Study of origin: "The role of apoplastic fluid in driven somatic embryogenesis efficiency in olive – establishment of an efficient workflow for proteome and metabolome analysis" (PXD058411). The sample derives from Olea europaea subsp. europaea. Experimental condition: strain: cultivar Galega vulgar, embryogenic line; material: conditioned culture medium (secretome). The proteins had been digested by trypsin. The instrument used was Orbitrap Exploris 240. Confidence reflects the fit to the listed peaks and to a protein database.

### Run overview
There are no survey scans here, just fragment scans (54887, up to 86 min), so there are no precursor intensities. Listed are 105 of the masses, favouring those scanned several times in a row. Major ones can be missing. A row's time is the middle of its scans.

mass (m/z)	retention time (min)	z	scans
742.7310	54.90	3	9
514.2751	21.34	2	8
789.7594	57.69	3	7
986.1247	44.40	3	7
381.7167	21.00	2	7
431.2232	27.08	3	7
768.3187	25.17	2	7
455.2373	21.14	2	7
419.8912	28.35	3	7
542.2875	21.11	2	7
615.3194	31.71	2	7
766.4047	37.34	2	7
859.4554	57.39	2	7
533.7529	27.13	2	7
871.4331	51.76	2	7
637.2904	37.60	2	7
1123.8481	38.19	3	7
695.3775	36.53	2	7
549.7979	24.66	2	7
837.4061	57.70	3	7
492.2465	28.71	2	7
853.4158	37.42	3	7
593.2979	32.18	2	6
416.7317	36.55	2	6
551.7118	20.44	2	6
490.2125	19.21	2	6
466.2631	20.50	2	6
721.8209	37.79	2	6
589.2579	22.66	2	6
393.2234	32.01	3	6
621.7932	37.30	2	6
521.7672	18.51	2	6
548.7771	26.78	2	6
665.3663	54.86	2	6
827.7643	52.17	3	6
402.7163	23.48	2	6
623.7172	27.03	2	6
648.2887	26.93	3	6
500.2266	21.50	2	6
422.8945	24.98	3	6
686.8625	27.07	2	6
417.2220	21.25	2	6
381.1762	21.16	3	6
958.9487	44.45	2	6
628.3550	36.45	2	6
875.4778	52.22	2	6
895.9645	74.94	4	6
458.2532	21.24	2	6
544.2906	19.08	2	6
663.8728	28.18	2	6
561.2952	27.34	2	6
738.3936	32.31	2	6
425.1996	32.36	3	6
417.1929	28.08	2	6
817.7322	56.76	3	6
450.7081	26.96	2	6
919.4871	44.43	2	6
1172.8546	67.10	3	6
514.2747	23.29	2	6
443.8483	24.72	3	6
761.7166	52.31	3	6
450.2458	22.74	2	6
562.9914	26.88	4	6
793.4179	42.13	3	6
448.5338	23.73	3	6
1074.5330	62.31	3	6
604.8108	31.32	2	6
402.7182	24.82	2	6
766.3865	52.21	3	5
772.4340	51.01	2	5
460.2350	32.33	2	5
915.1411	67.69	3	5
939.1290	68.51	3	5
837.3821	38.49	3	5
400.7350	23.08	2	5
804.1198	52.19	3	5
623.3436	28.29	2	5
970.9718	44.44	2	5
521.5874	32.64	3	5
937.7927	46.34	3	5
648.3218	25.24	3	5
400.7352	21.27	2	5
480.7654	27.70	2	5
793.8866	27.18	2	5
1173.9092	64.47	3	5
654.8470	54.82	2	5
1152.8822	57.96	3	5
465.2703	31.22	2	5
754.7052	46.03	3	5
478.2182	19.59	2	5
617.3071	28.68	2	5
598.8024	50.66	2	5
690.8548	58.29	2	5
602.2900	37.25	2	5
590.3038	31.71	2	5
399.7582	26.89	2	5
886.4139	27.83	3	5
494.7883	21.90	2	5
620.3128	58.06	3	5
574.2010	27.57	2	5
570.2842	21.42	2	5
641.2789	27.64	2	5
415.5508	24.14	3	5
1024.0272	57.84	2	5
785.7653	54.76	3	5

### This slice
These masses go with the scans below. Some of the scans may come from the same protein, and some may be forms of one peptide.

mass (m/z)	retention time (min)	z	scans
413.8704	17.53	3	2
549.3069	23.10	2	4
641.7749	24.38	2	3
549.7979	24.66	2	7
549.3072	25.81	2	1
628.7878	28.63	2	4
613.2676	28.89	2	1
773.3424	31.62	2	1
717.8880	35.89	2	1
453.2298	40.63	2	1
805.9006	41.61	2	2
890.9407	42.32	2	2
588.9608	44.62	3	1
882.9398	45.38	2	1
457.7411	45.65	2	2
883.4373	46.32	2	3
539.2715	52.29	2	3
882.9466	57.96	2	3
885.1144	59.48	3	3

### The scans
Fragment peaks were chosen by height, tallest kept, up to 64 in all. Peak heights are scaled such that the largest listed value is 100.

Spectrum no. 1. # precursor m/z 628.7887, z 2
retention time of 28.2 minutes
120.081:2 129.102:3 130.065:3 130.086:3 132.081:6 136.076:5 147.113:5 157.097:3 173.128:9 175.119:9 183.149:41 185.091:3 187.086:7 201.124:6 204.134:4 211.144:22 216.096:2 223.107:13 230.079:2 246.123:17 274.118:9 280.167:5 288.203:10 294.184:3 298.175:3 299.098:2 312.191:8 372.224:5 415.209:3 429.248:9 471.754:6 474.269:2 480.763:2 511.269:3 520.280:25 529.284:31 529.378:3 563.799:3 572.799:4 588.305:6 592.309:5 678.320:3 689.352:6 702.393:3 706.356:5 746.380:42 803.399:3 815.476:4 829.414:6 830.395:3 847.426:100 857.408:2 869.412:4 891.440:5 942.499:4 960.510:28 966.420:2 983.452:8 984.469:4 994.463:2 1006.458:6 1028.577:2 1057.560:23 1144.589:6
Candidate: SWNYNYGPAGK
Posterior probability: 90%
Source protein: chitinase (OLEA9_A060505, A0A8S0PUT7)
Assignments:
120.081:2[?] 129.102:3[y1-H2O] 130.065:3[?] 130.086:3[y1-NH3] 132.081:6[?] 136.076:5[Imm-Y] 147.113:5[y1] 157.097:3[?] 173.128:9[?] 175.119:9[?] 183.149:41[?] 185.091:3[?] 187.086:7[?] 201.124:6[?] 204.134:4[y2] 211.144:22[?] 216.096:2[?] 223.107:13[?] 230.079:2[?] 246.123:17[a2] 274.118:9[b2] 280.167:5[?] 288.203:10[?] 294.184:3[?] 298.175:3[?] 299.098:2[?] 312.191:8[?] 372.224:5[y4] 415.209:3[?] 429.248:9[y5] 471.754:6[?] 474.269:2[?] 480.763:2[?] 511.269:3[?] 520.280:25[?] 529.284:31[?] 529.378:3[?] 563.799:3[?] 572.799:4[?] 588.305:6[?] 592.309:5[y6] 678.320:3[?] 689.352:6[?] 702.393:3[?] 706.356:5[y7] 746.380:42[?] 803.399:3[?] 815.476:4[?] 829.414:6[?] 830.395:3[?] 847.426:100[?] 857.408:2[?] 869.412:4[y8] 891.440:5[?] 942.499:4[?] 960.510:28[?] 966.420:2[?] 983.452:8[y9] 984.469:4[?] 994.463:2[?] 1006.458:6[?] 1028.577:2[?] 1057.560:23[?] 1144.589:6[?]

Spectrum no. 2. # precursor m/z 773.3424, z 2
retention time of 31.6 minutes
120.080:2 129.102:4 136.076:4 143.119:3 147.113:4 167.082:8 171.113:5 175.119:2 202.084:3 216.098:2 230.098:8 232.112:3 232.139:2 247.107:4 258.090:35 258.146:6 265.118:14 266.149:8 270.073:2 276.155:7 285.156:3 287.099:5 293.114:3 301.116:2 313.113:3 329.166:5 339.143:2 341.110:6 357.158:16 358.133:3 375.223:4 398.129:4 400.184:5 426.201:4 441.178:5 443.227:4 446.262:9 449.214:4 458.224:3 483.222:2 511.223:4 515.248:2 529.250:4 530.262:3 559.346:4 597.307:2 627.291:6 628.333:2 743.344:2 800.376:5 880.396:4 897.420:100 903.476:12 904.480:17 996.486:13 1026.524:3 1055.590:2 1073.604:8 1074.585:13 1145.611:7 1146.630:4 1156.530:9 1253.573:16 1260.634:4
Candidate: EYPC(cam)VPGQGYYGR
Posterior probability: 99%
Source protein: chitinase (OLEA9_A060505, A0A8S0PUT7)
Assignments:
120.080:2[?] 129.102:4[?] 136.076:4[Imm-Y] 143.119:3[?] 147.113:4[?] 167.082:8[?] 171.113:5[?] 175.119:2[y1] 202.084:3[?] 216.098:2[?] 230.098:8[?] 232.112:3[?] 232.139:2[y2] 247.107:4[?] 258.090:35[?] 258.146:6[?] 265.118:14[a2] 266.149:8[?] 270.073:2[?] 276.155:7[?] 285.156:3[?] 287.099:5[?] 293.114:3[b2] 301.116:2[?] 313.113:3[?] 329.166:5[?] 339.143:2[?] 341.110:6[?] 357.158:16[int. PC(cam)V] 358.133:3[?] 375.223:4[?] 398.129:4[?] 400.184:5[?] 426.201:4[?] 441.178:5[int. GYYG] 443.227:4[?] 446.262:9[?] 449.214:4[y8(2+)] 458.224:3[?] 483.222:2[?] 511.223:4[?] 515.248:2[?] 529.250:4[?] 530.262:3[?] 559.346:4[?] 597.307:2[?] 627.291:6[y11(2+)] 628.333:2[?] 743.344:2[y6] 800.376:5[y7] 880.396:4[y8-NH3] 897.420:100[y8] 903.476:12[?] 904.480:17[?] 996.486:13[y9] 1026.524:3[?] 1055.590:2[?] 1073.604:8[?] 1074.585:13[?] 1145.611:7[?] 1146.630:4[?] 1156.530:9[y10] 1253.573:16[y11] 1260.634:4[?]
Likely also present: LGNDAGISQEIAVEK, 2+, precursor 772.40. Ions: y1 at 147.113, b2 at 171.113, y2 at 276.155, b3 at 285.156, y3 at 375.223, b4 at 400.184, y4 at 446.262, y5 at 559.346, y8 at 903.476

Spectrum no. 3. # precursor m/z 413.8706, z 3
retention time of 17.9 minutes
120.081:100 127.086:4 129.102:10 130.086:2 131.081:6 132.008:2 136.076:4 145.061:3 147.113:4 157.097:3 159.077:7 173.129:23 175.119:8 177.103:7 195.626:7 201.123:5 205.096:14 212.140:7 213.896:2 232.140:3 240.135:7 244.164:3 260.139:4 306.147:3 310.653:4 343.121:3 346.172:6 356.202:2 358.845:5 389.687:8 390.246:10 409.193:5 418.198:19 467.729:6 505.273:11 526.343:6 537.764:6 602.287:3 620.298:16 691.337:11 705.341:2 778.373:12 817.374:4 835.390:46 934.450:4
Candidate: FGTVGSADDSKR
Posterior probability: 99%
Source protein: chitinase (OLEA9_A060505, A0A8S0PUT7)
Assignments:
120.081:100[Imm-F] 127.086:4[?] 129.102:10[int. VG-CO] 130.086:2[?] 131.081:6[int. GT-CO] 132.008:2[?] 136.076:4[?] 145.061:3[int. GS] 147.113:4[?] 157.097:3[int. VG] 159.077:7[int. GT] 173.129:23[int. TV-CO] 175.119:8[y1] 177.103:7[a2] 195.626:7[y3(2+)] 201.123:5[int. TV] 205.096:14[b2] 212.140:7[?] 213.896:2[?] 232.140:3[?] 240.135:7[?] 244.164:3[?] 260.139:4[?] 306.147:3[b3] 310.653:4[y5(2+)] 343.121:3[?] 346.172:6[y6(2+)] 356.202:2[?] 358.845:5[?] 389.687:8[y7(2+)] 390.246:10[y3] 409.193:5[y8-H2O(2+)] 418.198:19[y8(2+)] 467.729:6[y9(2+)] 505.273:11[y4] 526.343:6[?] 537.764:6[y11-H2O(2+)] 602.287:3[b7-H2O] 620.298:16[b7] 691.337:11[y6] 705.341:2[?] 778.373:12[y7] 817.374:4[y8-H2O] 835.390:46[y8] 934.450:4[y9]

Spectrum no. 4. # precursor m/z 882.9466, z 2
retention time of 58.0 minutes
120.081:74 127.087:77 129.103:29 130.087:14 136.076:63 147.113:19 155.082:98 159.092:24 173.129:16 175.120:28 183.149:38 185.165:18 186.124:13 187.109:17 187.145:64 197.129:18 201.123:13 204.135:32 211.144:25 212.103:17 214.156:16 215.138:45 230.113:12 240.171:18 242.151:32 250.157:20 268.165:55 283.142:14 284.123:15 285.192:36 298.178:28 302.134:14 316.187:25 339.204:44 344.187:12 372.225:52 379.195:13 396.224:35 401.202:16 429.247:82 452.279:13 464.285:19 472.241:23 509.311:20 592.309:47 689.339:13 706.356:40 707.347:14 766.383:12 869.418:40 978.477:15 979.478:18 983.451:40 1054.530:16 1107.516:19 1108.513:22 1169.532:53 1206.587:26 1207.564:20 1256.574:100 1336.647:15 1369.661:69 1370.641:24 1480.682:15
Compared with scan 1, this peptide measures about 508.32 Da heavier. Recurring here: scan 1's y1, y2, y4, y5, y6, y7, y8 and y9.
Candidate: GPLQLSWNYNYGPAGK
Posterior probability: 90%
Source protein: chitinase (OLEA9_A060505, A0A8S0PUT7)
Assignments:
120.081:74[?] 127.087:77[a2] 129.103:29[y1-H2O] 130.087:14[y1-NH3] 136.076:63[Imm-Y] 147.113:19[y1] 155.082:98[b2] 159.092:24[Imm-W] 173.129:16[int. LS-CO] 175.120:28[?] 183.149:38[int. PL-CO] 185.165:18[?] 186.124:13[y2-H2O] 187.109:17[y2-NH3] 187.145:64[?] 197.129:18[?] 201.123:13[int. LS] 204.135:32[y2] 211.144:25[int. PL] 212.103:17[?] 214.156:16[int. LQ-CO] 215.138:45[?] 230.113:12[?] 240.171:18[a3] 242.151:32[int. LQ] 250.157:20[b3-H2O] 268.165:55[b3] 283.142:14[int. GPAG] 284.123:15[?] 285.192:36[?] 298.178:28[?] 302.134:14[?] 316.187:25[?] 339.204:44[int. PLQ] 344.187:12[?] 372.225:52[y4] 379.195:13[b4-NH3] 396.224:35[b4] 401.202:16[?] 429.247:82[y5] 452.279:13[?] 464.285:19[?] 472.241:23[?] 509.311:20[b5] 592.309:47[y6] 689.339:13[y7-NH3] 706.356:40[y7] 707.347:14[?] 766.383:12[?] 869.418:40[y8] 978.477:15[?] 979.478:18[?] 983.451:40[y9] 1054.530:16[?] 1107.516:19[?] 1108.513:22[?] 1169.532:53[y10] 1206.587:26[?] 1207.564:20[?] 1256.574:100[y11] 1336.647:15[b11] 1369.661:69[y12] 1370.641:24[?] 1480.682:15[y13-NH3]

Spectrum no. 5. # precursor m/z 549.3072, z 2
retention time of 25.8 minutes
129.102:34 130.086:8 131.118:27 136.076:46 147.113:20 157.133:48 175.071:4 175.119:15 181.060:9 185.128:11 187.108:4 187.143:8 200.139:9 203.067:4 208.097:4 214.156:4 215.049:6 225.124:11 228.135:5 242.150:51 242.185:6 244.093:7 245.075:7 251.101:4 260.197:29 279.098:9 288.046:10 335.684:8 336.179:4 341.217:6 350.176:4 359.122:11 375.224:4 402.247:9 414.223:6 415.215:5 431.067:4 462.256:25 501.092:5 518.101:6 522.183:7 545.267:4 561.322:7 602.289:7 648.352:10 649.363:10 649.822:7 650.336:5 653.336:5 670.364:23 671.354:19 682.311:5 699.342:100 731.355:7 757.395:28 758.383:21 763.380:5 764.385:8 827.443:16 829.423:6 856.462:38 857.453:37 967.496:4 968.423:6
Candidate: LQVSPGNNLR
Posterior probability: 99%
Source protein: chitinase (OLEA9_A060505, A0A8S0PUT7)
Assignments:
129.102:34[?] 130.086:8[?] 131.118:27[?] 136.076:46[?] 147.113:20[?] 157.133:48[?] 175.071:4[?] 175.119:15[y1] 181.060:9[?] 185.128:11[?] 187.108:4[?] 187.143:8[?] 200.139:9[?] 203.067:4[?] 208.097:4[?] 214.156:4[a2] 215.049:6[?] 225.124:11[b2-NH3] 228.135:5[?] 242.150:51[b2] 242.185:6[?] 244.093:7[?] 245.075:7[?] 251.101:4[?] 260.197:29[?] 279.098:9[?] 288.046:10[?] 335.684:8[y6(2+)] 336.179:4[?] 341.217:6[b3] 350.176:4[?] 359.122:11[?] 375.224:4[?] 402.247:9[y3] 414.223:6[?] 415.215:5[?] 431.067:4[?] 462.256:25[?] 501.092:5[?] 518.101:6[?] 522.183:7[?] 545.267:4[?] 561.322:7[?] 602.289:7[?] 648.352:10[?] 649.363:10[?] 649.822:7[?] 650.336:5[?] 653.336:5[y6-NH3] 670.364:23[y6] 671.354:19[?] 682.311:5[?] 699.342:100[?] 731.355:7[?] 757.395:28[y7] 758.383:21[?] 763.380:5[?] 764.385:8[?] 827.443:16[?] 829.423:6[?] 856.462:38[y8] 857.453:37[?] 967.496:4[y9-NH3] 968.423:6[?]

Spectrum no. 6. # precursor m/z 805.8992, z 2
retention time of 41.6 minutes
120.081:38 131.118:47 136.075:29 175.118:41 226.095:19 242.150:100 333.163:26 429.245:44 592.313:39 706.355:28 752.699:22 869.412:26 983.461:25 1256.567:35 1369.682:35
Relative to scan 4, this peptide measures about 154.09 Da lighter. Recurring here: scan 4's y5, y6, y7, y8, y9 and y11.
Candidate: LQLSWNYNYGPAGK
Posterior probability: 99%
Source protein: chitinase (OLEA9_A060505, A0A8S0PUT7)
Assignments:
120.081:38[?] 131.118:47[?] 136.075:29[Imm-Y] 175.118:41[?] 226.095:19[?] 242.150:100[b2] 333.163:26[?] 429.245:44[y5] 592.313:39[y6] 706.355:28[y7] 752.699:22[?] 869.412:26[y8] 983.461:25[y9] 1256.567:35[y11] 1369.682:35[?]

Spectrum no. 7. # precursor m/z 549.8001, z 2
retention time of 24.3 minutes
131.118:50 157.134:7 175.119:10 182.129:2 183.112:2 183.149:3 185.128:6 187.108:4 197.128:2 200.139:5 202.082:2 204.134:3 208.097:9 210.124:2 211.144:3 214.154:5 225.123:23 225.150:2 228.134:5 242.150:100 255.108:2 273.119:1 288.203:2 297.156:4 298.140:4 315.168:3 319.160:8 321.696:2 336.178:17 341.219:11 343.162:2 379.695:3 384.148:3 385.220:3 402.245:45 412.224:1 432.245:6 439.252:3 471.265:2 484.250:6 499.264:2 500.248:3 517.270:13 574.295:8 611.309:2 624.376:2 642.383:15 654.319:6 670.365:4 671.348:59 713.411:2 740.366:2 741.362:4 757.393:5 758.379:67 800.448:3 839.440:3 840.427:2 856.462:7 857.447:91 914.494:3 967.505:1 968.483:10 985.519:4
Against scan 5, this peptide measures about 0.99 Da heavier. Recurring here: scan 5's b2, b3, y1 and y3. Shifted by that mass, divided by the ion's charge: that scan's y6 to 671.348, y6(2+) to 336.178, y7 to 758.379, y8 to 857.447.
Candidate: LQVSPGN(deam)NLR
Posterior probability: 99%
Source protein: chitinase (OLEA9_A060505, A0A8S0PUT7)
Assignments:
131.118:50[?] 157.134:7[?] 175.119:10[y1] 182.129:2[?] 183.112:2[?] 183.149:3[?] 185.128:6[?] 187.108:4[int. VS] 197.128:2[?] 200.139:5[int. QV-CO] 202.082:2[?] 204.134:3[?] 208.097:9[?] 210.124:2[?] 211.144:3[?] 214.154:5[a2] 225.123:23[b2-NH3] 225.150:2[?] 228.134:5[int. QV] 242.150:100[b2] 255.108:2[?] 273.119:1[?] 288.203:2[y2] 297.156:4[int. QVS-H2O] 298.140:4[?] 315.168:3[int. QVS] 319.160:8[?] 321.696:2[?] 336.178:17[y6(2+)] 341.219:11[b3] 343.162:2[int. N(deam)NL] 379.695:3[y7(2+)] 384.148:3[?] 385.220:3[y3-NH3] 402.245:45[y3] 412.224:1[?] 432.245:6[?] 439.252:3[?] 471.265:2[?] 484.250:6[y9-H2O(2+)] 499.264:2[y4-H2O] 500.248:3[y4-NH3] 517.270:13[y4] 574.295:8[y5] 611.309:2[?] 624.376:2[?] 642.383:15[?] 654.319:6[y6-NH3] 670.365:4[?] 671.348:59[y6] 713.411:2[?] 740.366:2[y7-H2O] 741.362:4[?] 757.393:5[?] 758.379:67[y7] 800.448:3[?] 839.440:3[y8-H2O] 840.427:2[y8-NH3] 856.462:7[?] 857.447:91[y8] 914.494:3[?] 967.505:1[?] 968.483:10[y9-NH3] 985.519:4[?]

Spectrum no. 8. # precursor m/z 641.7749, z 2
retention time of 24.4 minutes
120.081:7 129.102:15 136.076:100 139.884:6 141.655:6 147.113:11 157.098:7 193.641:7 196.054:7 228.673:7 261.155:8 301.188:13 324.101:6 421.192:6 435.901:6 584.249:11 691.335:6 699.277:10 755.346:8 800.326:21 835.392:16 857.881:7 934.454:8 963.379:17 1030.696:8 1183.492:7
Candidate: VGYYTDYC(cam)NK
Posterior probability: 99%
Source protein: chitinase (OLEA9_A060505, A0A8S0PUT7)
Assignments:
120.081:7[?] 129.102:15[a2] 136.076:100[Imm-Y] 139.884:6[?] 141.655:6[?] 147.113:11[y1] 157.098:7[b2] 193.641:7[?] 196.054:7[?] 228.673:7[?] 261.155:8[y2] 301.188:13[?] 324.101:6[int. YC(cam)] 421.192:6[y3] 435.901:6[?] 584.249:11[y4] 691.335:6[?] 699.277:10[y5] 755.346:8[?] 800.326:21[y6] 835.392:16[?] 857.881:7[?] 934.454:8[?] 963.379:17[y7] 1030.696:8[?] 1183.492:7[y9]

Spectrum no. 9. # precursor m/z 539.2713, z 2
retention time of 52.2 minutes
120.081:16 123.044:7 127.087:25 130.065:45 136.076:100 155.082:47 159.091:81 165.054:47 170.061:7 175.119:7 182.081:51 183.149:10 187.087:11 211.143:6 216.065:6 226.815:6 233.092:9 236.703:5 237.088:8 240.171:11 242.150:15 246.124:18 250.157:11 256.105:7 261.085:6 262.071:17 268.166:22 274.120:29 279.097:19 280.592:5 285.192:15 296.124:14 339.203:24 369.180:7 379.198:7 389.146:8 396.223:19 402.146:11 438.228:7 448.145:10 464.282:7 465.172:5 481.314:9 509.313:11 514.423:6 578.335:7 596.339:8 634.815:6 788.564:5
Against scan 4, the neutral mass is about 687.35 Da lighter. Recurring here: that scan's b2, b3, b4 and b5.
Candidate: GPLQLSWNY
Posterior probability: 99%
Source protein: chitinase (OLEA9_A060505, A0A8S0PUT7)
Assignments:
120.081:16[?] 123.044:7[?] 127.087:25[a2] 130.065:45[?] 136.076:100[Imm-Y] 155.082:47[b2] 159.091:81[Imm-W] 165.054:47[?] 170.061:7[?] 175.119:7[?] 182.081:51[y1] 183.149:10[int. PL-CO] 187.087:11[?] 211.143:6[int. PL] 216.065:6[?] 226.815:6[?] 233.092:9[?] 236.703:5[?] 237.088:8[?] 240.171:11[a3] 242.150:15[int. LQ] 246.124:18[int. SW-CO] 250.157:11[b3-H2O] 256.105:7[?] 261.085:6[?] 262.071:17[?] 268.166:22[b3] 274.120:29[int. SW] 279.097:19[y2-NH3] 280.592:5[?] 285.192:15[?] 296.124:14[y2] 339.203:24[int. PLQ] 369.180:7[?] 379.198:7[b4-NH3] 389.146:8[?] 396.223:19[b4] 402.146:11[?] 438.228:7[?] 448.145:10[?] 464.282:7[?] 465.172:5[?] 481.314:9[a5] 509.313:11[b5] 514.423:6[?] 578.335:7[b6-H2O] 596.339:8[b6] 634.815:6[?] 788.564:5[?]

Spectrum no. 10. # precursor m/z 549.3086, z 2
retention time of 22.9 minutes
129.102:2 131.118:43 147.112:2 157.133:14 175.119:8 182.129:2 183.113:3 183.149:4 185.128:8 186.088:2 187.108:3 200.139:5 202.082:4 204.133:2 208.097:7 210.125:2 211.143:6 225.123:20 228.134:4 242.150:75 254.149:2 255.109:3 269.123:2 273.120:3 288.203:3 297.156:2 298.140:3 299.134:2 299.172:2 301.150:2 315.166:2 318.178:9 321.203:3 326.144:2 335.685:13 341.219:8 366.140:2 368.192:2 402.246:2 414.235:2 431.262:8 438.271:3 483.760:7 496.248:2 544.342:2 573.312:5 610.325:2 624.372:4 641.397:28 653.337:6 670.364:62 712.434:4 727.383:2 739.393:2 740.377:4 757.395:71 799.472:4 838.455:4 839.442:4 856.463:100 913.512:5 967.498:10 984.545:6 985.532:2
Same precursor as scan 5, but 3 min earlier. Shared peaks include scan 5's b2, b3, y1, y3, y6, y6(2+), y7 and y8.
Candidate: LQVSPGNNLR
Posterior probability: 99%
Source protein: chitinase (OLEA9_A060505, A0A8S0PUT7)
Assignments:
129.102:2[?] 131.118:43[?] 147.112:2[?] 157.133:14[?] 175.119:8[y1] 182.129:2[?] 183.113:3[?] 183.149:4[?] 185.128:8[?] 186.088:2[?] 187.108:3[int. VS] 200.139:5[int. QV-CO] 202.082:4[?] 204.133:2[?] 208.097:7[?] 210.125:2[?] 211.143:6[?] 225.123:20[b2-NH3] 228.134:4[int. QV] 242.150:75[b2] 254.149:2[?] 255.109:3[?] 269.123:2[int. PGN] 273.120:3[?] 288.203:3[y2] 297.156:2[int. QVS-H2O] 298.140:3[?] 299.134:2[?] 299.172:2[?] 301.150:2[?] 315.166:2[int. QVS] 318.178:9[?] 321.203:3[?] 326.144:2[?] 335.685:13[y6(2+)] 341.219:8[b3] 366.140:2[?] 368.192:2[?] 402.246:2[y3] 414.235:2[?] 431.262:8[?] 438.271:3[?] 483.760:7[y9-H2O(2+)] 496.248:2[int. PGNNL] 544.342:2[?] 573.312:5[y5] 610.325:2[?] 624.372:4[?] 641.397:28[?] 653.337:6[y6-NH3] 670.364:62[y6] 712.434:4[?] 727.383:2[?] 739.393:2[?] 740.377:4[?] 757.395:71[y7] 799.472:4[?] 838.455:4[y8-H2O] 839.442:4[y8-NH3] 856.463:100[y8] 913.512:5[?] 967.498:10[y9-NH3] 984.545:6[?] 985.532:2[?]
Likely also present: LANSAPIINGK, 2+, precursor 549.32. Ions: y1 at 147.112, b2 at 185.128, y2 at 204.133, b3 at 299.172, y3 at 318.178, y4 at 431.262, y5 at 544.342, y6 at 641.397, y7 at 712.434, y8 at 799.472, y9 at 913.512, y10 at 984.545

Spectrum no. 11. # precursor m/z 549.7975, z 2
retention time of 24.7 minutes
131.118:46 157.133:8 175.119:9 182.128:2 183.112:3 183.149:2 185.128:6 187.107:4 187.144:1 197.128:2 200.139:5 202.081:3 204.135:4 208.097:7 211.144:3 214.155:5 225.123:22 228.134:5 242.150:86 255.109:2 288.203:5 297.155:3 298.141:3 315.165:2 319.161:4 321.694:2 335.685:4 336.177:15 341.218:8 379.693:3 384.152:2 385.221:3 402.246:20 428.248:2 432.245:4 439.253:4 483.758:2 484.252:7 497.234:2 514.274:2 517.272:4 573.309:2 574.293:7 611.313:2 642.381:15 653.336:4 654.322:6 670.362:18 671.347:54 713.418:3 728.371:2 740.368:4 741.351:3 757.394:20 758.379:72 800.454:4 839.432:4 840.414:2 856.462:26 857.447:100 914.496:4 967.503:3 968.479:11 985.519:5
The same precursor as scan 7 and at about the same time. The peaks in common include that scan's y3, y4, y5, y6, y6(2+), y7, y7(2+) and y8.
Candidate: LQVSPGN(deam)NLR
Posterior probability: 99%
Source protein: chitinase (OLEA9_A060505, A0A8S0PUT7)
Assignments:
131.118:46[?] 157.133:8[?] 175.119:9[y1] 182.128:2[?] 183.112:3[?] 183.149:2[?] 185.128:6[?] 187.107:4[int. VS] 187.144:1[?] 197.128:2[?] 200.139:5[int. QV-CO] 202.081:3[?] 204.135:4[?] 208.097:7[?] 211.144:3[?] 214.155:5[a2] 225.123:22[b2-NH3] 228.134:5[int. QV] 242.150:86[b2] 255.109:2[?] 288.203:5[y2] 297.155:3[int. QVS-H2O] 298.141:3[?] 315.165:2[int. QVS] 319.161:4[?] 321.694:2[?] 335.685:4[?] 336.177:15[y6(2+)] 341.218:8[b3] 379.693:3[y7(2+)] 384.152:2[int. PGN(deam)N] 385.221:3[y3-NH3] 402.246:20[y3] 428.248:2[b4] 432.245:4[?] 439.253:4[?] 483.758:2[?] 484.252:7[y9-H2O(2+)] 497.234:2[int. PGN(deam)NL] 514.274:2[?] 517.272:4[y4] 573.309:2[?] 574.293:7[y5] 611.313:2[?] 642.381:15[?] 653.336:4[?] 654.322:6[y6-NH3] 670.362:18[?] 671.347:54[y6] 713.418:3[?] 728.371:2[?] 740.368:4[y7-H2O] 741.351:3[y7-NH3] 757.394:20[?] 758.379:72[y7] 800.454:4[?] 839.432:4[y8-H2O] 840.414:2[y8-NH3] 856.462:26[?] 857.447:100[y8] 914.496:4[?] 967.503:3[y9-H2O] 968.479:11[y9-NH3] 985.519:5[?]

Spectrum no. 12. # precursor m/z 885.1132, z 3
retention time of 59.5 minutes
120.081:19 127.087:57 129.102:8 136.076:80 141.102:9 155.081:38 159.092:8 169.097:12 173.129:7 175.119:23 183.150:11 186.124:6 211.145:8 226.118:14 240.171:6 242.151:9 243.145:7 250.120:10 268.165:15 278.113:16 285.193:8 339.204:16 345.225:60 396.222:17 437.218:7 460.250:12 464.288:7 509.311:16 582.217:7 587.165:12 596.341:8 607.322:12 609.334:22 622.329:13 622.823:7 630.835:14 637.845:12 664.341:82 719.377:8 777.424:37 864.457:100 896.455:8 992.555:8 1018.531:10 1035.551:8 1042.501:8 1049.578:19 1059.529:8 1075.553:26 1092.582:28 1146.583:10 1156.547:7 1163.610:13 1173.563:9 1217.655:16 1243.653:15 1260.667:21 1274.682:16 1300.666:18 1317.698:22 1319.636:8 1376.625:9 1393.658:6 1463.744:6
Compared with scan 4, the neutral mass is about 888.44 Da heavier. Shared peaks include that scan's b2, b3, b4 and b5. Moved by the same mass: that scan's y1 to 1035.551 (y9 here), y2 to 1092.582 (y10 here), y4 to 1260.667 (y12 here), y5 to 1317.698 (y13 here).
Candidate: GPLQLSWNYNYGPAGK(carb)SIGFDGLR
Posterior probability: 90%
Source protein: chitinase (OLEA9_A060505, A0A8S0PUT7)
Assignments:
120.081:19[Imm-F] 127.087:57[a2] 129.102:8[?] 136.076:80[Imm-Y] 141.102:9[int. PA-CO] 155.081:38[b2] 159.092:8[Imm-W] 169.097:12[int. PA] 173.129:7[?] 175.119:23[y1] 183.150:11[int. PL-CO] 186.124:6[?] 211.145:8[int. PL] 226.118:14[int. GPA] 240.171:6[a3] 242.151:9[int. LQ] 243.145:7[?] 250.120:10[int. NY-CO] 268.165:15[b3] 278.113:16[int. NY] 285.193:8[?] 339.204:16[int. PLQ] 345.225:60[y3] 396.222:17[b4] 437.218:7[?] 460.250:12[y4] 464.288:7[?] 509.311:16[b5] 582.217:7[?] 587.165:12[?] 596.341:8[b6] 607.322:12[y5] 609.334:22[?] 622.329:13[y12-NH3(2+)] 622.823:7[?] 630.835:14[y12(2+)] 637.845:12[?] 664.341:82[y6] 719.377:8[?] 777.424:37[y7] 864.457:100[y8] 896.455:8[b8] 992.555:8[?] 1018.531:10[y9-NH3] 1035.551:8[y9] 1042.501:8[b9-NH3] 1049.578:19[?] 1059.529:8[b9] 1075.553:26[y10-NH3] 1092.582:28[y10] 1146.583:10[y11-NH3] 1156.547:7[b10-NH3] 1163.610:13[y11] 1173.563:9[b10] 1217.655:16[?] 1243.653:15[y12-NH3] 1260.667:21[y12] 1274.682:16[?] 1300.666:18[y13-NH3] 1317.698:22[y13] 1319.636:8[?] 1376.625:9[b12-NH3] 1393.658:6[b12] 1463.744:6[y14-NH3]

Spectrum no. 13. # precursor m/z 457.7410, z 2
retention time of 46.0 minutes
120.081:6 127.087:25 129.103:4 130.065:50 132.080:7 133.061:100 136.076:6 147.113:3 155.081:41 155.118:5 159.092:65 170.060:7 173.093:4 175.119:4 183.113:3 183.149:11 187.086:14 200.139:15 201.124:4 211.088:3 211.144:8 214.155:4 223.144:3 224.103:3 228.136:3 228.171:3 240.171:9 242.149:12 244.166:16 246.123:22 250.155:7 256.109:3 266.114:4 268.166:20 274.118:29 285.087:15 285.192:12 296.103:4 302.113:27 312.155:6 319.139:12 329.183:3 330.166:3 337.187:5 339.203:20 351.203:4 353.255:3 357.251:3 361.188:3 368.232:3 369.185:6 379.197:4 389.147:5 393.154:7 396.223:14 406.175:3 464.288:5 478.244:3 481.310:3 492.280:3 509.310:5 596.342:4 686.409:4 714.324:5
Compared with scan 9, the neutral mass is about 163.06 Da lighter. Shared peaks include scan 9's b2, b3, b4, b5 and b6. Shifted by that mass: scan 9's y2 to 133.061 (y1 here).
Candidate: GPLQLSWN
Posterior probability: 99%
Source protein: chitinase (OLEA9_A060505, A0A8S0PUT7)
Assignments:
120.081:6[?] 127.087:25[a2] 129.103:4[?] 130.065:50[?] 132.080:7[?] 133.061:100[y1] 136.076:6[?] 147.113:3[?] 155.081:41[b2] 155.118:5[?] 159.092:65[Imm-W] 170.060:7[?] 173.093:4[?] 175.119:4[?] 183.113:3[int. LS-H2O] 183.149:11[int. PL-CO] 187.086:14[?] 200.139:15[?] 201.124:4[int. LS] 211.088:3[?] 211.144:8[int. PL] 214.155:4[int. LQ-CO] 223.144:3[?] 224.103:3[?] 228.136:3[?] 228.171:3[?] 240.171:9[a3] 242.149:12[int. LQ] 244.166:16[?] 246.123:22[int. SW-CO] 250.155:7[b3-H2O] 256.109:3[int. SW-H2O] 266.114:4[?] 268.166:20[b3] 274.118:29[int. SW] 285.087:15[?] 285.192:12[?] 296.103:4[?] 302.113:27[y2-NH3] 312.155:6[?] 319.139:12[y2] 329.183:3[int. QLS] 330.166:3[?] 337.187:5[?] 339.203:20[int. PLQ] 351.203:4[?] 353.255:3[?] 357.251:3[?] 361.188:3[?] 368.232:3[a4] 369.185:6[?] 379.197:4[b4-NH3] 389.147:5[y3-NH3] 393.154:7[?] 396.223:14[b4] 406.175:3[y3] 464.288:5[?] 478.244:3[?] 481.310:3[a5] 492.280:3[b5-NH3] 509.310:5[b5] 596.342:4[b6] 686.409:4[?] 714.324:5[?]

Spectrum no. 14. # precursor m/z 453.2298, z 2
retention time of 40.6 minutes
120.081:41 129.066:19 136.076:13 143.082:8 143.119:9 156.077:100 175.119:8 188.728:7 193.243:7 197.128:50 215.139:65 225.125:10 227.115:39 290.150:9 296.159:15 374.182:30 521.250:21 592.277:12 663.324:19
Candidate: EIAAFFAH
Posterior probability: 99%
Source protein: chitinase (OLEA9_A060505, A0A8S0PUT7)
Assignments:
120.081:41[Imm-F] 129.066:19[?] 136.076:13[?] 143.082:8[int. AA] 143.119:9[?] 156.077:100[y1] 175.119:8[?] 188.728:7[?] 193.243:7[?] 197.128:50[?] 215.139:65[a2] 225.125:10[b2-H2O] 227.115:39[y2] 290.150:9[int. AAF] 296.159:15[b3-H2O] 374.182:30[y3] 521.250:21[y4] 592.277:12[?] 663.324:19[y6]

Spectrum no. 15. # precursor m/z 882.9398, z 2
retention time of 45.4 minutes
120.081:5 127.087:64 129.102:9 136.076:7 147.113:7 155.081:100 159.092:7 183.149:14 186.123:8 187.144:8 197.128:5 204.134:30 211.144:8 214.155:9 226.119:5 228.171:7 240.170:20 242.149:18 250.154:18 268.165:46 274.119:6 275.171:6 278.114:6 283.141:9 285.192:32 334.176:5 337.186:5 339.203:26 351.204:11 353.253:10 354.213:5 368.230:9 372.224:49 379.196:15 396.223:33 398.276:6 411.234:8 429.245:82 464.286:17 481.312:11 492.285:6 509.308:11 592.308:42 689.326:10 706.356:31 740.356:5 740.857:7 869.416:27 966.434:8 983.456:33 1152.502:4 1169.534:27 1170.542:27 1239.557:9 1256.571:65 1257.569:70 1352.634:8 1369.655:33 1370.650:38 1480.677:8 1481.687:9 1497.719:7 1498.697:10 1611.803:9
Same precursor as scan 4, but 13 min earlier. Recurring here: that scan's y5, y6, y7, y8, y9, y10, y11 and y12.
Candidate: GPLQLSWNYNYGPAGK
Posterior probability: 99%
Source protein: chitinase (OLEA9_A060505, A0A8S0PUT7)
Assignments:
120.081:5[?] 127.087:64[a2] 129.102:9[y1-H2O] 136.076:7[Imm-Y] 147.113:7[y1] 155.081:100[b2] 159.092:7[Imm-W] 183.149:14[int. PL-CO] 186.123:8[y2-H2O] 187.144:8[?] 197.128:5[?] 204.134:30[y2] 211.144:8[int. PL] 214.155:9[int. LQ-CO] 226.119:5[int. GPA] 228.171:7[?] 240.170:20[a3] 242.149:18[int. LQ] 250.154:18[b3-H2O] 268.165:46[b3] 274.119:6[int. SW] 275.171:6[y3] 278.114:6[int. NY] 283.141:9[int. GPAG] 285.192:32[?] 334.176:5[?] 337.186:5[?] 339.203:26[int. PLQ] 351.204:11[?] 353.253:10[?] 354.213:5[y4-H2O] 368.230:9[a4] 372.224:49[y4] 379.196:15[b4-NH3] 396.223:33[b4] 398.276:6[?] 411.234:8[?] 429.245:82[y5] 464.286:17[?] 481.312:11[a5] 492.285:6[b5-NH3] 509.308:11[b5] 592.308:42[y6] 689.326:10[y7-NH3] 706.356:31[y7] 740.356:5[y13-H2O(2+)] 740.857:7[y13-H2O(2+) isotope] 869.416:27[y8] 966.434:8[y9-NH3] 983.456:33[y9] 1152.502:4[y10-NH3] 1169.534:27[y10] 1170.542:27[y10 isotope] 1239.557:9[?] 1256.571:65[y11] 1257.569:70[y11 isotope] 1352.634:8[y12-NH3] 1369.655:33[y12] 1370.650:38[y12 isotope] 1480.677:8[y13-NH3] 1481.687:9[y13-NH3 isotope] 1497.719:7[y13] 1498.697:10[?] 1611.803:9[?]

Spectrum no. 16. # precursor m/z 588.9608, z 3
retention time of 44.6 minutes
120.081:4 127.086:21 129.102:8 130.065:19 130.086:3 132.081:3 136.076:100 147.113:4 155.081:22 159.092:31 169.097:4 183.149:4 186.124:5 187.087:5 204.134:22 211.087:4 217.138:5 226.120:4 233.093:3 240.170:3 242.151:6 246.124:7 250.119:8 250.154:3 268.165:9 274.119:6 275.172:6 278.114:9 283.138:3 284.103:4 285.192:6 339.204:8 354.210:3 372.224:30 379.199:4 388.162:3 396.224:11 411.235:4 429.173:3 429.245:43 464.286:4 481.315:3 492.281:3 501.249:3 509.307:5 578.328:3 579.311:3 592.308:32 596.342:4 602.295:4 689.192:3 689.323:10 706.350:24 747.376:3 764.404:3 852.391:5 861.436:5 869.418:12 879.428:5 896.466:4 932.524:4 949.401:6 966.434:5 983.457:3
Same neutral mass as scan 15, in a different charge state. Recurring here: scan 15's y2, y3, y4, y5, y6, y7, y8 and y9.
Candidate: GPLQLSWNYNYGPAGK
Posterior probability: 99%
Source protein: chitinase (OLEA9_A060505, A0A8S0PUT7)
Assignments:
120.081:4[?] 127.086:21[a2] 129.102:8[y1-H2O] 130.065:19[?] 130.086:3[y1-NH3] 132.081:3[?] 136.076:100[Imm-Y] 147.113:4[y1] 155.081:22[b2] 159.092:31[Imm-W] 169.097:4[int. PA] 183.149:4[?] 186.124:5[y2-H2O] 187.087:5[?] 204.134:22[y2] 211.087:4[?] 217.138:5[?] 226.120:4[int. GPA] 233.093:3[?] 240.170:3[a3] 242.151:6[int. LQ] 246.124:7[int. SW-CO] 250.119:8[int. NY-CO] 250.154:3[b3-H2O] 268.165:9[b3] 274.119:6[int. SW] 275.172:6[y3] 278.114:9[int. NY] 283.138:3[int. GPAG] 284.103:4[?] 285.192:6[?] 339.204:8[int. PLQ] 354.210:3[y4-H2O] 372.224:30[y4] 379.199:4[b4-NH3] 388.162:3[int. SWN] 396.224:11[b4] 411.235:4[?] 429.173:3[?] 429.245:43[y5] 464.286:4[?] 481.315:3[a5] 492.281:3[b5-NH3] 501.249:3[int. LSWN] 509.307:5[b5] 578.328:3[b6-H2O] 579.311:3[b6-NH3] 592.308:32[y6] 596.342:4[b6] 602.295:4[?] 689.192:3[?] 689.323:10[y7-NH3] 706.350:24[y7] 747.376:3[?] 764.404:3[b7-H2O] 852.391:5[y8-NH3] 861.436:5[?] 869.418:12[y8] 879.428:5[b8-NH3] 896.466:4[b8] 932.524:4[?] 949.401:6[?] 966.434:5[y9-NH3] 983.457:3[y9]

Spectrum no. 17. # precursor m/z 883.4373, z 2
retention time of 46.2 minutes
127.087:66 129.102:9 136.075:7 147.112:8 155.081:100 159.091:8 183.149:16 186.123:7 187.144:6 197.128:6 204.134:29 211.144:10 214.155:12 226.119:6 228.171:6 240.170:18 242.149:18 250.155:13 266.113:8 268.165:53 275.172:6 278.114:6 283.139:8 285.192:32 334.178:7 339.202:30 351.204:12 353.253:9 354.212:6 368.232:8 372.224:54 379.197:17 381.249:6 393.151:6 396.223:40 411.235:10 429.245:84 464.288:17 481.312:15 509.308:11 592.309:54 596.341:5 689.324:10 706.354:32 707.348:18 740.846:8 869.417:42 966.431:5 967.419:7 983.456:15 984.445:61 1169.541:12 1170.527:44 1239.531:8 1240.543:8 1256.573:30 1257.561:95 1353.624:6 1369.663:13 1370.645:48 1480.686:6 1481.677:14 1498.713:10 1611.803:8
Compared with scan 4, this peptide measures about 0.98 Da heavier. Shared peaks include that scan's b5, y1, y2, y4, y5, y6, y7 and y8. Shifted by that mass: that scan's y9 to 984.445, y10 to 1170.527, y11 to 1257.561, y12 to 1370.645.
Candidate: GPLQLSWN(deam)YNYGPAGK
Posterior probability: 98%
Source protein: chitinase (OLEA9_A060505, A0A8S0PUT7)
Assignments:
127.087:66[a2] 129.102:9[y1-H2O] 136.075:7[Imm-Y] 147.112:8[y1] 155.081:100[b2] 159.091:8[Imm-W] 183.149:16[int. PL-CO] 186.123:7[y2-H2O] 187.144:6[?] 197.128:6[?] 204.134:29[y2] 211.144:10[int. PL] 214.155:12[int. LQ-CO] 226.119:6[int. GPA] 228.171:6[?] 240.170:18[a3] 242.149:18[int. LQ] 250.155:13[b3-H2O] 266.113:8[?] 268.165:53[b3] 275.172:6[y3] 278.114:6[int. YN] 283.139:8[int. GPAG] 285.192:32[?] 334.178:7[?] 339.202:30[int. PLQ] 351.204:12[?] 353.253:9[?] 354.212:6[y4-H2O] 368.232:8[a4] 372.224:54[y4] 379.197:17[b4-NH3] 381.249:6[?] 393.151:6[?] 396.223:40[b4] 411.235:10[?] 429.245:84[y5] 464.288:17[?] 481.312:15[a5] 509.308:11[b5] 592.309:54[y6] 596.341:5[b6] 689.324:10[y7-NH3] 706.354:32[y7] 707.348:18[?] 740.846:8[y13-H2O(2+)] 869.417:42[y8] 966.431:5[?] 967.419:7[y9-NH3] 983.456:15[?] 984.445:61[y9] 1169.541:12[?] 1170.527:44[y10] 1239.531:8[y11-H2O] 1240.543:8[y11-NH3] 1256.573:30[?] 1257.561:95[y11] 1353.624:6[y12-NH3] 1369.663:13[?] 1370.645:48[y12] 1480.686:6[y13-H2O] 1481.677:14[y13-NH3] 1498.713:10[y13] 1611.803:8[y14]

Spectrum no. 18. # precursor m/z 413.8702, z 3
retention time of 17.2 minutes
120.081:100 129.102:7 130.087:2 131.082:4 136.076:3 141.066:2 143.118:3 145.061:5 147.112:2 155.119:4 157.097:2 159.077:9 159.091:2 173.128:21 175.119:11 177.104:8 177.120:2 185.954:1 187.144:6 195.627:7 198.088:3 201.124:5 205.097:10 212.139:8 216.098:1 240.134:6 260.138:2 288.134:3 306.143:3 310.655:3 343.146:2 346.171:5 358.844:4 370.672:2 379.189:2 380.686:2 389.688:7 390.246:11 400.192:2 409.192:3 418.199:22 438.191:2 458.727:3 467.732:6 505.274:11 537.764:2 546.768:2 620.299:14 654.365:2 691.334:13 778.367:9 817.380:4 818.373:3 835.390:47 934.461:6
The same precursor as scan 3. The peaks in common include scan 3's y6, y6(2+), y7, y7(2+), y8, y8(2+), y9 and y9(2+).
Candidate: FGTVGSADDSKR
Posterior probability: 99%
Source protein: chitinase (OLEA9_A060505, A0A8S0PUT7)
Assignments:
120.081:100[Imm-F] 129.102:7[int. VG-CO] 130.087:2[?] 131.082:4[int. GT-CO] 136.076:3[?] 141.066:2[int. GT-H2O] 143.118:3[?] 145.061:5[int. GS] 147.112:2[?] 155.119:4[?] 157.097:2[int. VG] 159.077:9[int. GT] 159.091:2[?] 173.128:21[int. TV-CO] 175.119:11[y1] 177.104:8[a2] 177.120:2[?] 185.954:1[?] 187.144:6[?] 195.627:7[y3(2+)] 198.088:3[int. GSA-H2O] 201.124:5[int. TV] 205.097:10[b2] 212.139:8[?] 216.098:1[int. GSA] 240.134:6[?] 260.138:2[?] 288.134:3[b3-H2O] 306.143:3[b3] 310.655:3[y5(2+)] 343.146:2[?] 346.171:5[y6(2+)] 358.844:4[?] 370.672:2[?] 379.189:2[?] 380.686:2[y7-H2O(2+)] 389.688:7[y7(2+)] 390.246:11[y3] 400.192:2[?] 409.192:3[y8-H2O(2+)] 418.199:22[y8(2+)] 438.191:2[?] 458.727:3[y9-H2O(2+)] 467.732:6[y9(2+)] 505.274:11[y4] 537.764:2[y11-H2O(2+)] 546.768:2[y11(2+)] 620.299:14[b7] 654.365:2[?] 691.334:13[y6] 778.367:9[y7] 817.380:4[y8-H2O] 818.373:3[y8-NH3] 835.390:47[y8] 934.461:6[y9]

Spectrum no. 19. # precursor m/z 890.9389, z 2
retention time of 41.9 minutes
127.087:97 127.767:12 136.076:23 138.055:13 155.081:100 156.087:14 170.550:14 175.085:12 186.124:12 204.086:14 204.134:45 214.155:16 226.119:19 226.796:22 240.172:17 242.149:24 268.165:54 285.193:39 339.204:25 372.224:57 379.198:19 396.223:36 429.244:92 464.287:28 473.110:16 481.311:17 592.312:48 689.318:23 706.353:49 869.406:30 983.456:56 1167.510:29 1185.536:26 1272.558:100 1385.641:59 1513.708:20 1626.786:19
Compared with scan 4, this peptide measures about 15.98 Da heavier. The peaks in common include that scan's b4, y2, y4, y5, y6, y7, y8 and y9. Moved by the same mass: that scan's y10 to 1185.536, y11 to 1272.558, y12 to 1385.641.
Candidate: GPLQLSW(ox)NYNYGPAGK
Posterior probability: 90%
Source protein: chitinase (OLEA9_A060505, A0A8S0PUT7)
Assignments:
127.087:97[a2] 127.767:12[?] 136.076:23[Imm-Y] 138.055:13[?] 155.081:100[b2] 156.087:14[?] 170.550:14[?] 175.085:12[?] 186.124:12[y2-H2O] 204.086:14[?] 204.134:45[y2] 214.155:16[int. LQ-CO] 226.119:19[int. GPA] 226.796:22[?] 240.172:17[a3] 242.149:24[int. LQ] 268.165:54[b3] 285.193:39[?] 339.204:25[int. PLQ] 372.224:57[y4] 379.198:19[b4-NH3] 396.223:36[b4] 429.244:92[y5] 464.287:28[?] 473.110:16[?] 481.311:17[?] 592.312:48[y6] 689.318:23[y7-NH3] 706.353:49[y7] 869.406:30[y8] 983.456:56[y9] 1167.510:29[?] 1185.536:26[y10] 1272.558:100[y11] 1385.641:59[y12] 1513.708:20[y13] 1626.786:19[y14]

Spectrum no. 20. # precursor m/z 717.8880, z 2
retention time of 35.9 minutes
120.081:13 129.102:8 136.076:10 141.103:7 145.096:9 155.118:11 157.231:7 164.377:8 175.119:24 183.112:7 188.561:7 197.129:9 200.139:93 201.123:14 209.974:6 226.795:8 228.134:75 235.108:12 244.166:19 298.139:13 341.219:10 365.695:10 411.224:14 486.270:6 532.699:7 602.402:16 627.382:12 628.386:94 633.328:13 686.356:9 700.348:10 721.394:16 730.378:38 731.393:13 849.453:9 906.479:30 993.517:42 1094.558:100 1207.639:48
Candidate: NIITSGQGFGATIR
Posterior probability: 99%
Source protein: chitinase (OLEA9_A060505, A0A8S0PUT7)
Assignments:
120.081:13[Imm-F] 129.102:8[?] 136.076:10[?] 141.103:7[?] 145.096:9[?] 155.118:11[?] 157.231:7[?] 164.377:8[?] 175.119:24[y1] 183.112:7[?] 188.561:7[?] 197.129:9[?] 200.139:93[a2] 201.123:14[?] 209.974:6[?] 226.795:8[?] 228.134:75[b2] 235.108:12[?] 244.166:19[?] 298.139:13[?] 341.219:10[b3] 365.695:10[?] 411.224:14[?] 486.270:6[?] 532.699:7[?] 602.402:16[?] 627.382:12[?] 628.386:94[?] 633.328:13[?] 686.356:9[?] 700.348:10[?] 721.394:16[y7] 730.378:38[?] 731.393:13[?] 849.453:9[y8] 906.479:30[y9] 993.517:42[y10] 1094.558:100[y11] 1207.639:48[y12]

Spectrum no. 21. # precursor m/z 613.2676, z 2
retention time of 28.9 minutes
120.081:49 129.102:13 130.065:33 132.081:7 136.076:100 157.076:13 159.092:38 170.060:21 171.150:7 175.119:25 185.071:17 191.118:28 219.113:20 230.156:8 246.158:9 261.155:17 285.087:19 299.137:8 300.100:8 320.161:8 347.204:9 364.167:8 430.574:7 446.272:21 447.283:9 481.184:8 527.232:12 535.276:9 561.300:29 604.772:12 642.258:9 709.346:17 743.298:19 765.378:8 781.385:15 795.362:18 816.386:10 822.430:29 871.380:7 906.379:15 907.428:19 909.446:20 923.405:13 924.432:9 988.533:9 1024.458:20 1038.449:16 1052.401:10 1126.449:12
Against scan 8, the neutral mass is about 57.01 Da lighter. Shared peaks include that scan's y2. Moved by the same mass: scan 8's y4 to 527.232, y5 to 642.258, y6 to 743.298, y7 to 906.379.
Candidate: VGYYTDYCNK
Posterior probability: 99%
Source protein: chitinase (OLEA9_A060505, A0A8S0PUT7)
Assignments:
120.081:49[?] 129.102:13[a2] 130.065:33[?] 132.081:7[?] 136.076:100[Imm-Y] 157.076:13[?] 159.092:38[?] 170.060:21[?] 171.150:7[?] 175.119:25[?] 185.071:17[?] 191.118:28[?] 219.113:20[?] 230.156:8[?] 246.158:9[?] 261.155:17[y2] 285.087:19[?] 299.137:8[?] 300.100:8[?] 320.161:8[b3] 347.204:9[?] 364.167:8[y3] 430.574:7[?] 446.272:21[?] 447.283:9[?] 481.184:8[?] 527.232:12[y4] 535.276:9[?] 561.300:29[?] 604.772:12[?] 642.258:9[y5] 709.346:17[?] 743.298:19[y6] 765.378:8[?] 781.385:15[?] 795.362:18[?] 816.386:10[?] 822.430:29[?] 871.380:7[?] 906.379:15[y7] 907.428:19[?] 909.446:20[?] 923.405:13[?] 924.432:9[?] 988.533:9[?] 1024.458:20[?] 1038.449:16[?] 1052.401:10[y8-NH3] 1126.449:12[y9]

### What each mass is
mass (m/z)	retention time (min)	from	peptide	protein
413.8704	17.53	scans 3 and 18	FGTVGSADDSKR	chitinase (A0A8S0PUT7)
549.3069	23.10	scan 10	LQVSPGNNLR	chitinase (A0A8S0PUT7)
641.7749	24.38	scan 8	VGYYTDYC(cam)NK	chitinase (A0A8S0PUT7)
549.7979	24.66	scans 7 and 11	LQVSPGN(deam)NLR	chitinase (A0A8S0PUT7)
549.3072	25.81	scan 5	LQVSPGNNLR	chitinase (A0A8S0PUT7)
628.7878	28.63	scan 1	SWNYNYGPAGK	chitinase (A0A8S0PUT7)
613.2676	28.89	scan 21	VGYYTDYCNK	chitinase (A0A8S0PUT7)
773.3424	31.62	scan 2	EYPC(cam)VPGQGYYGR	chitinase (A0A8S0PUT7)
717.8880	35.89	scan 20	NIITSGQGFGATIR	chitinase (A0A8S0PUT7)
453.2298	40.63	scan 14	EIAAFFAH	chitinase (A0A8S0PUT7)
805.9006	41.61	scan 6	LQLSWNYNYGPAGK	chitinase (A0A8S0PUT7)
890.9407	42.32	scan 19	GPLQLSW(ox)NYNYGPAGK	chitinase (A0A8S0PUT7)
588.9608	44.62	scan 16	GPLQLSWNYNYGPAGK	chitinase (A0A8S0PUT7)
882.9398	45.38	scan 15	GPLQLSWNYNYGPAGK	chitinase (A0A8S0PUT7)
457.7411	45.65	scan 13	GPLQLSWN	chitinase (A0A8S0PUT7)
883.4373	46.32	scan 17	GPLQLSWN(deam)YNYGPAGK	chitinase (A0A8S0PUT7)
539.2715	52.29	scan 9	GPLQLSWNY	chitinase (A0A8S0PUT7)
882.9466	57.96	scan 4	GPLQLSWNYNYGPAGK	chitinase (A0A8S0PUT7)
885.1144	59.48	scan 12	GPLQLSWNYNYGPAGK(carb)SIGFDGLR	chitinase (A0A8S0PUT7)

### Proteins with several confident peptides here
- Scans 1, 2, 3, 4, 5, 6, 7, 8, 9, 10, 11, 12, 13, 14, 15, 16, 17, 18, 19, 20 and 21: 12 peptides of chitinase (OLEA9_A060505, A0A8S0PUT7). These scans cover residues 113-132, 160-196, 222-235 and 254-273 of its 274 residues.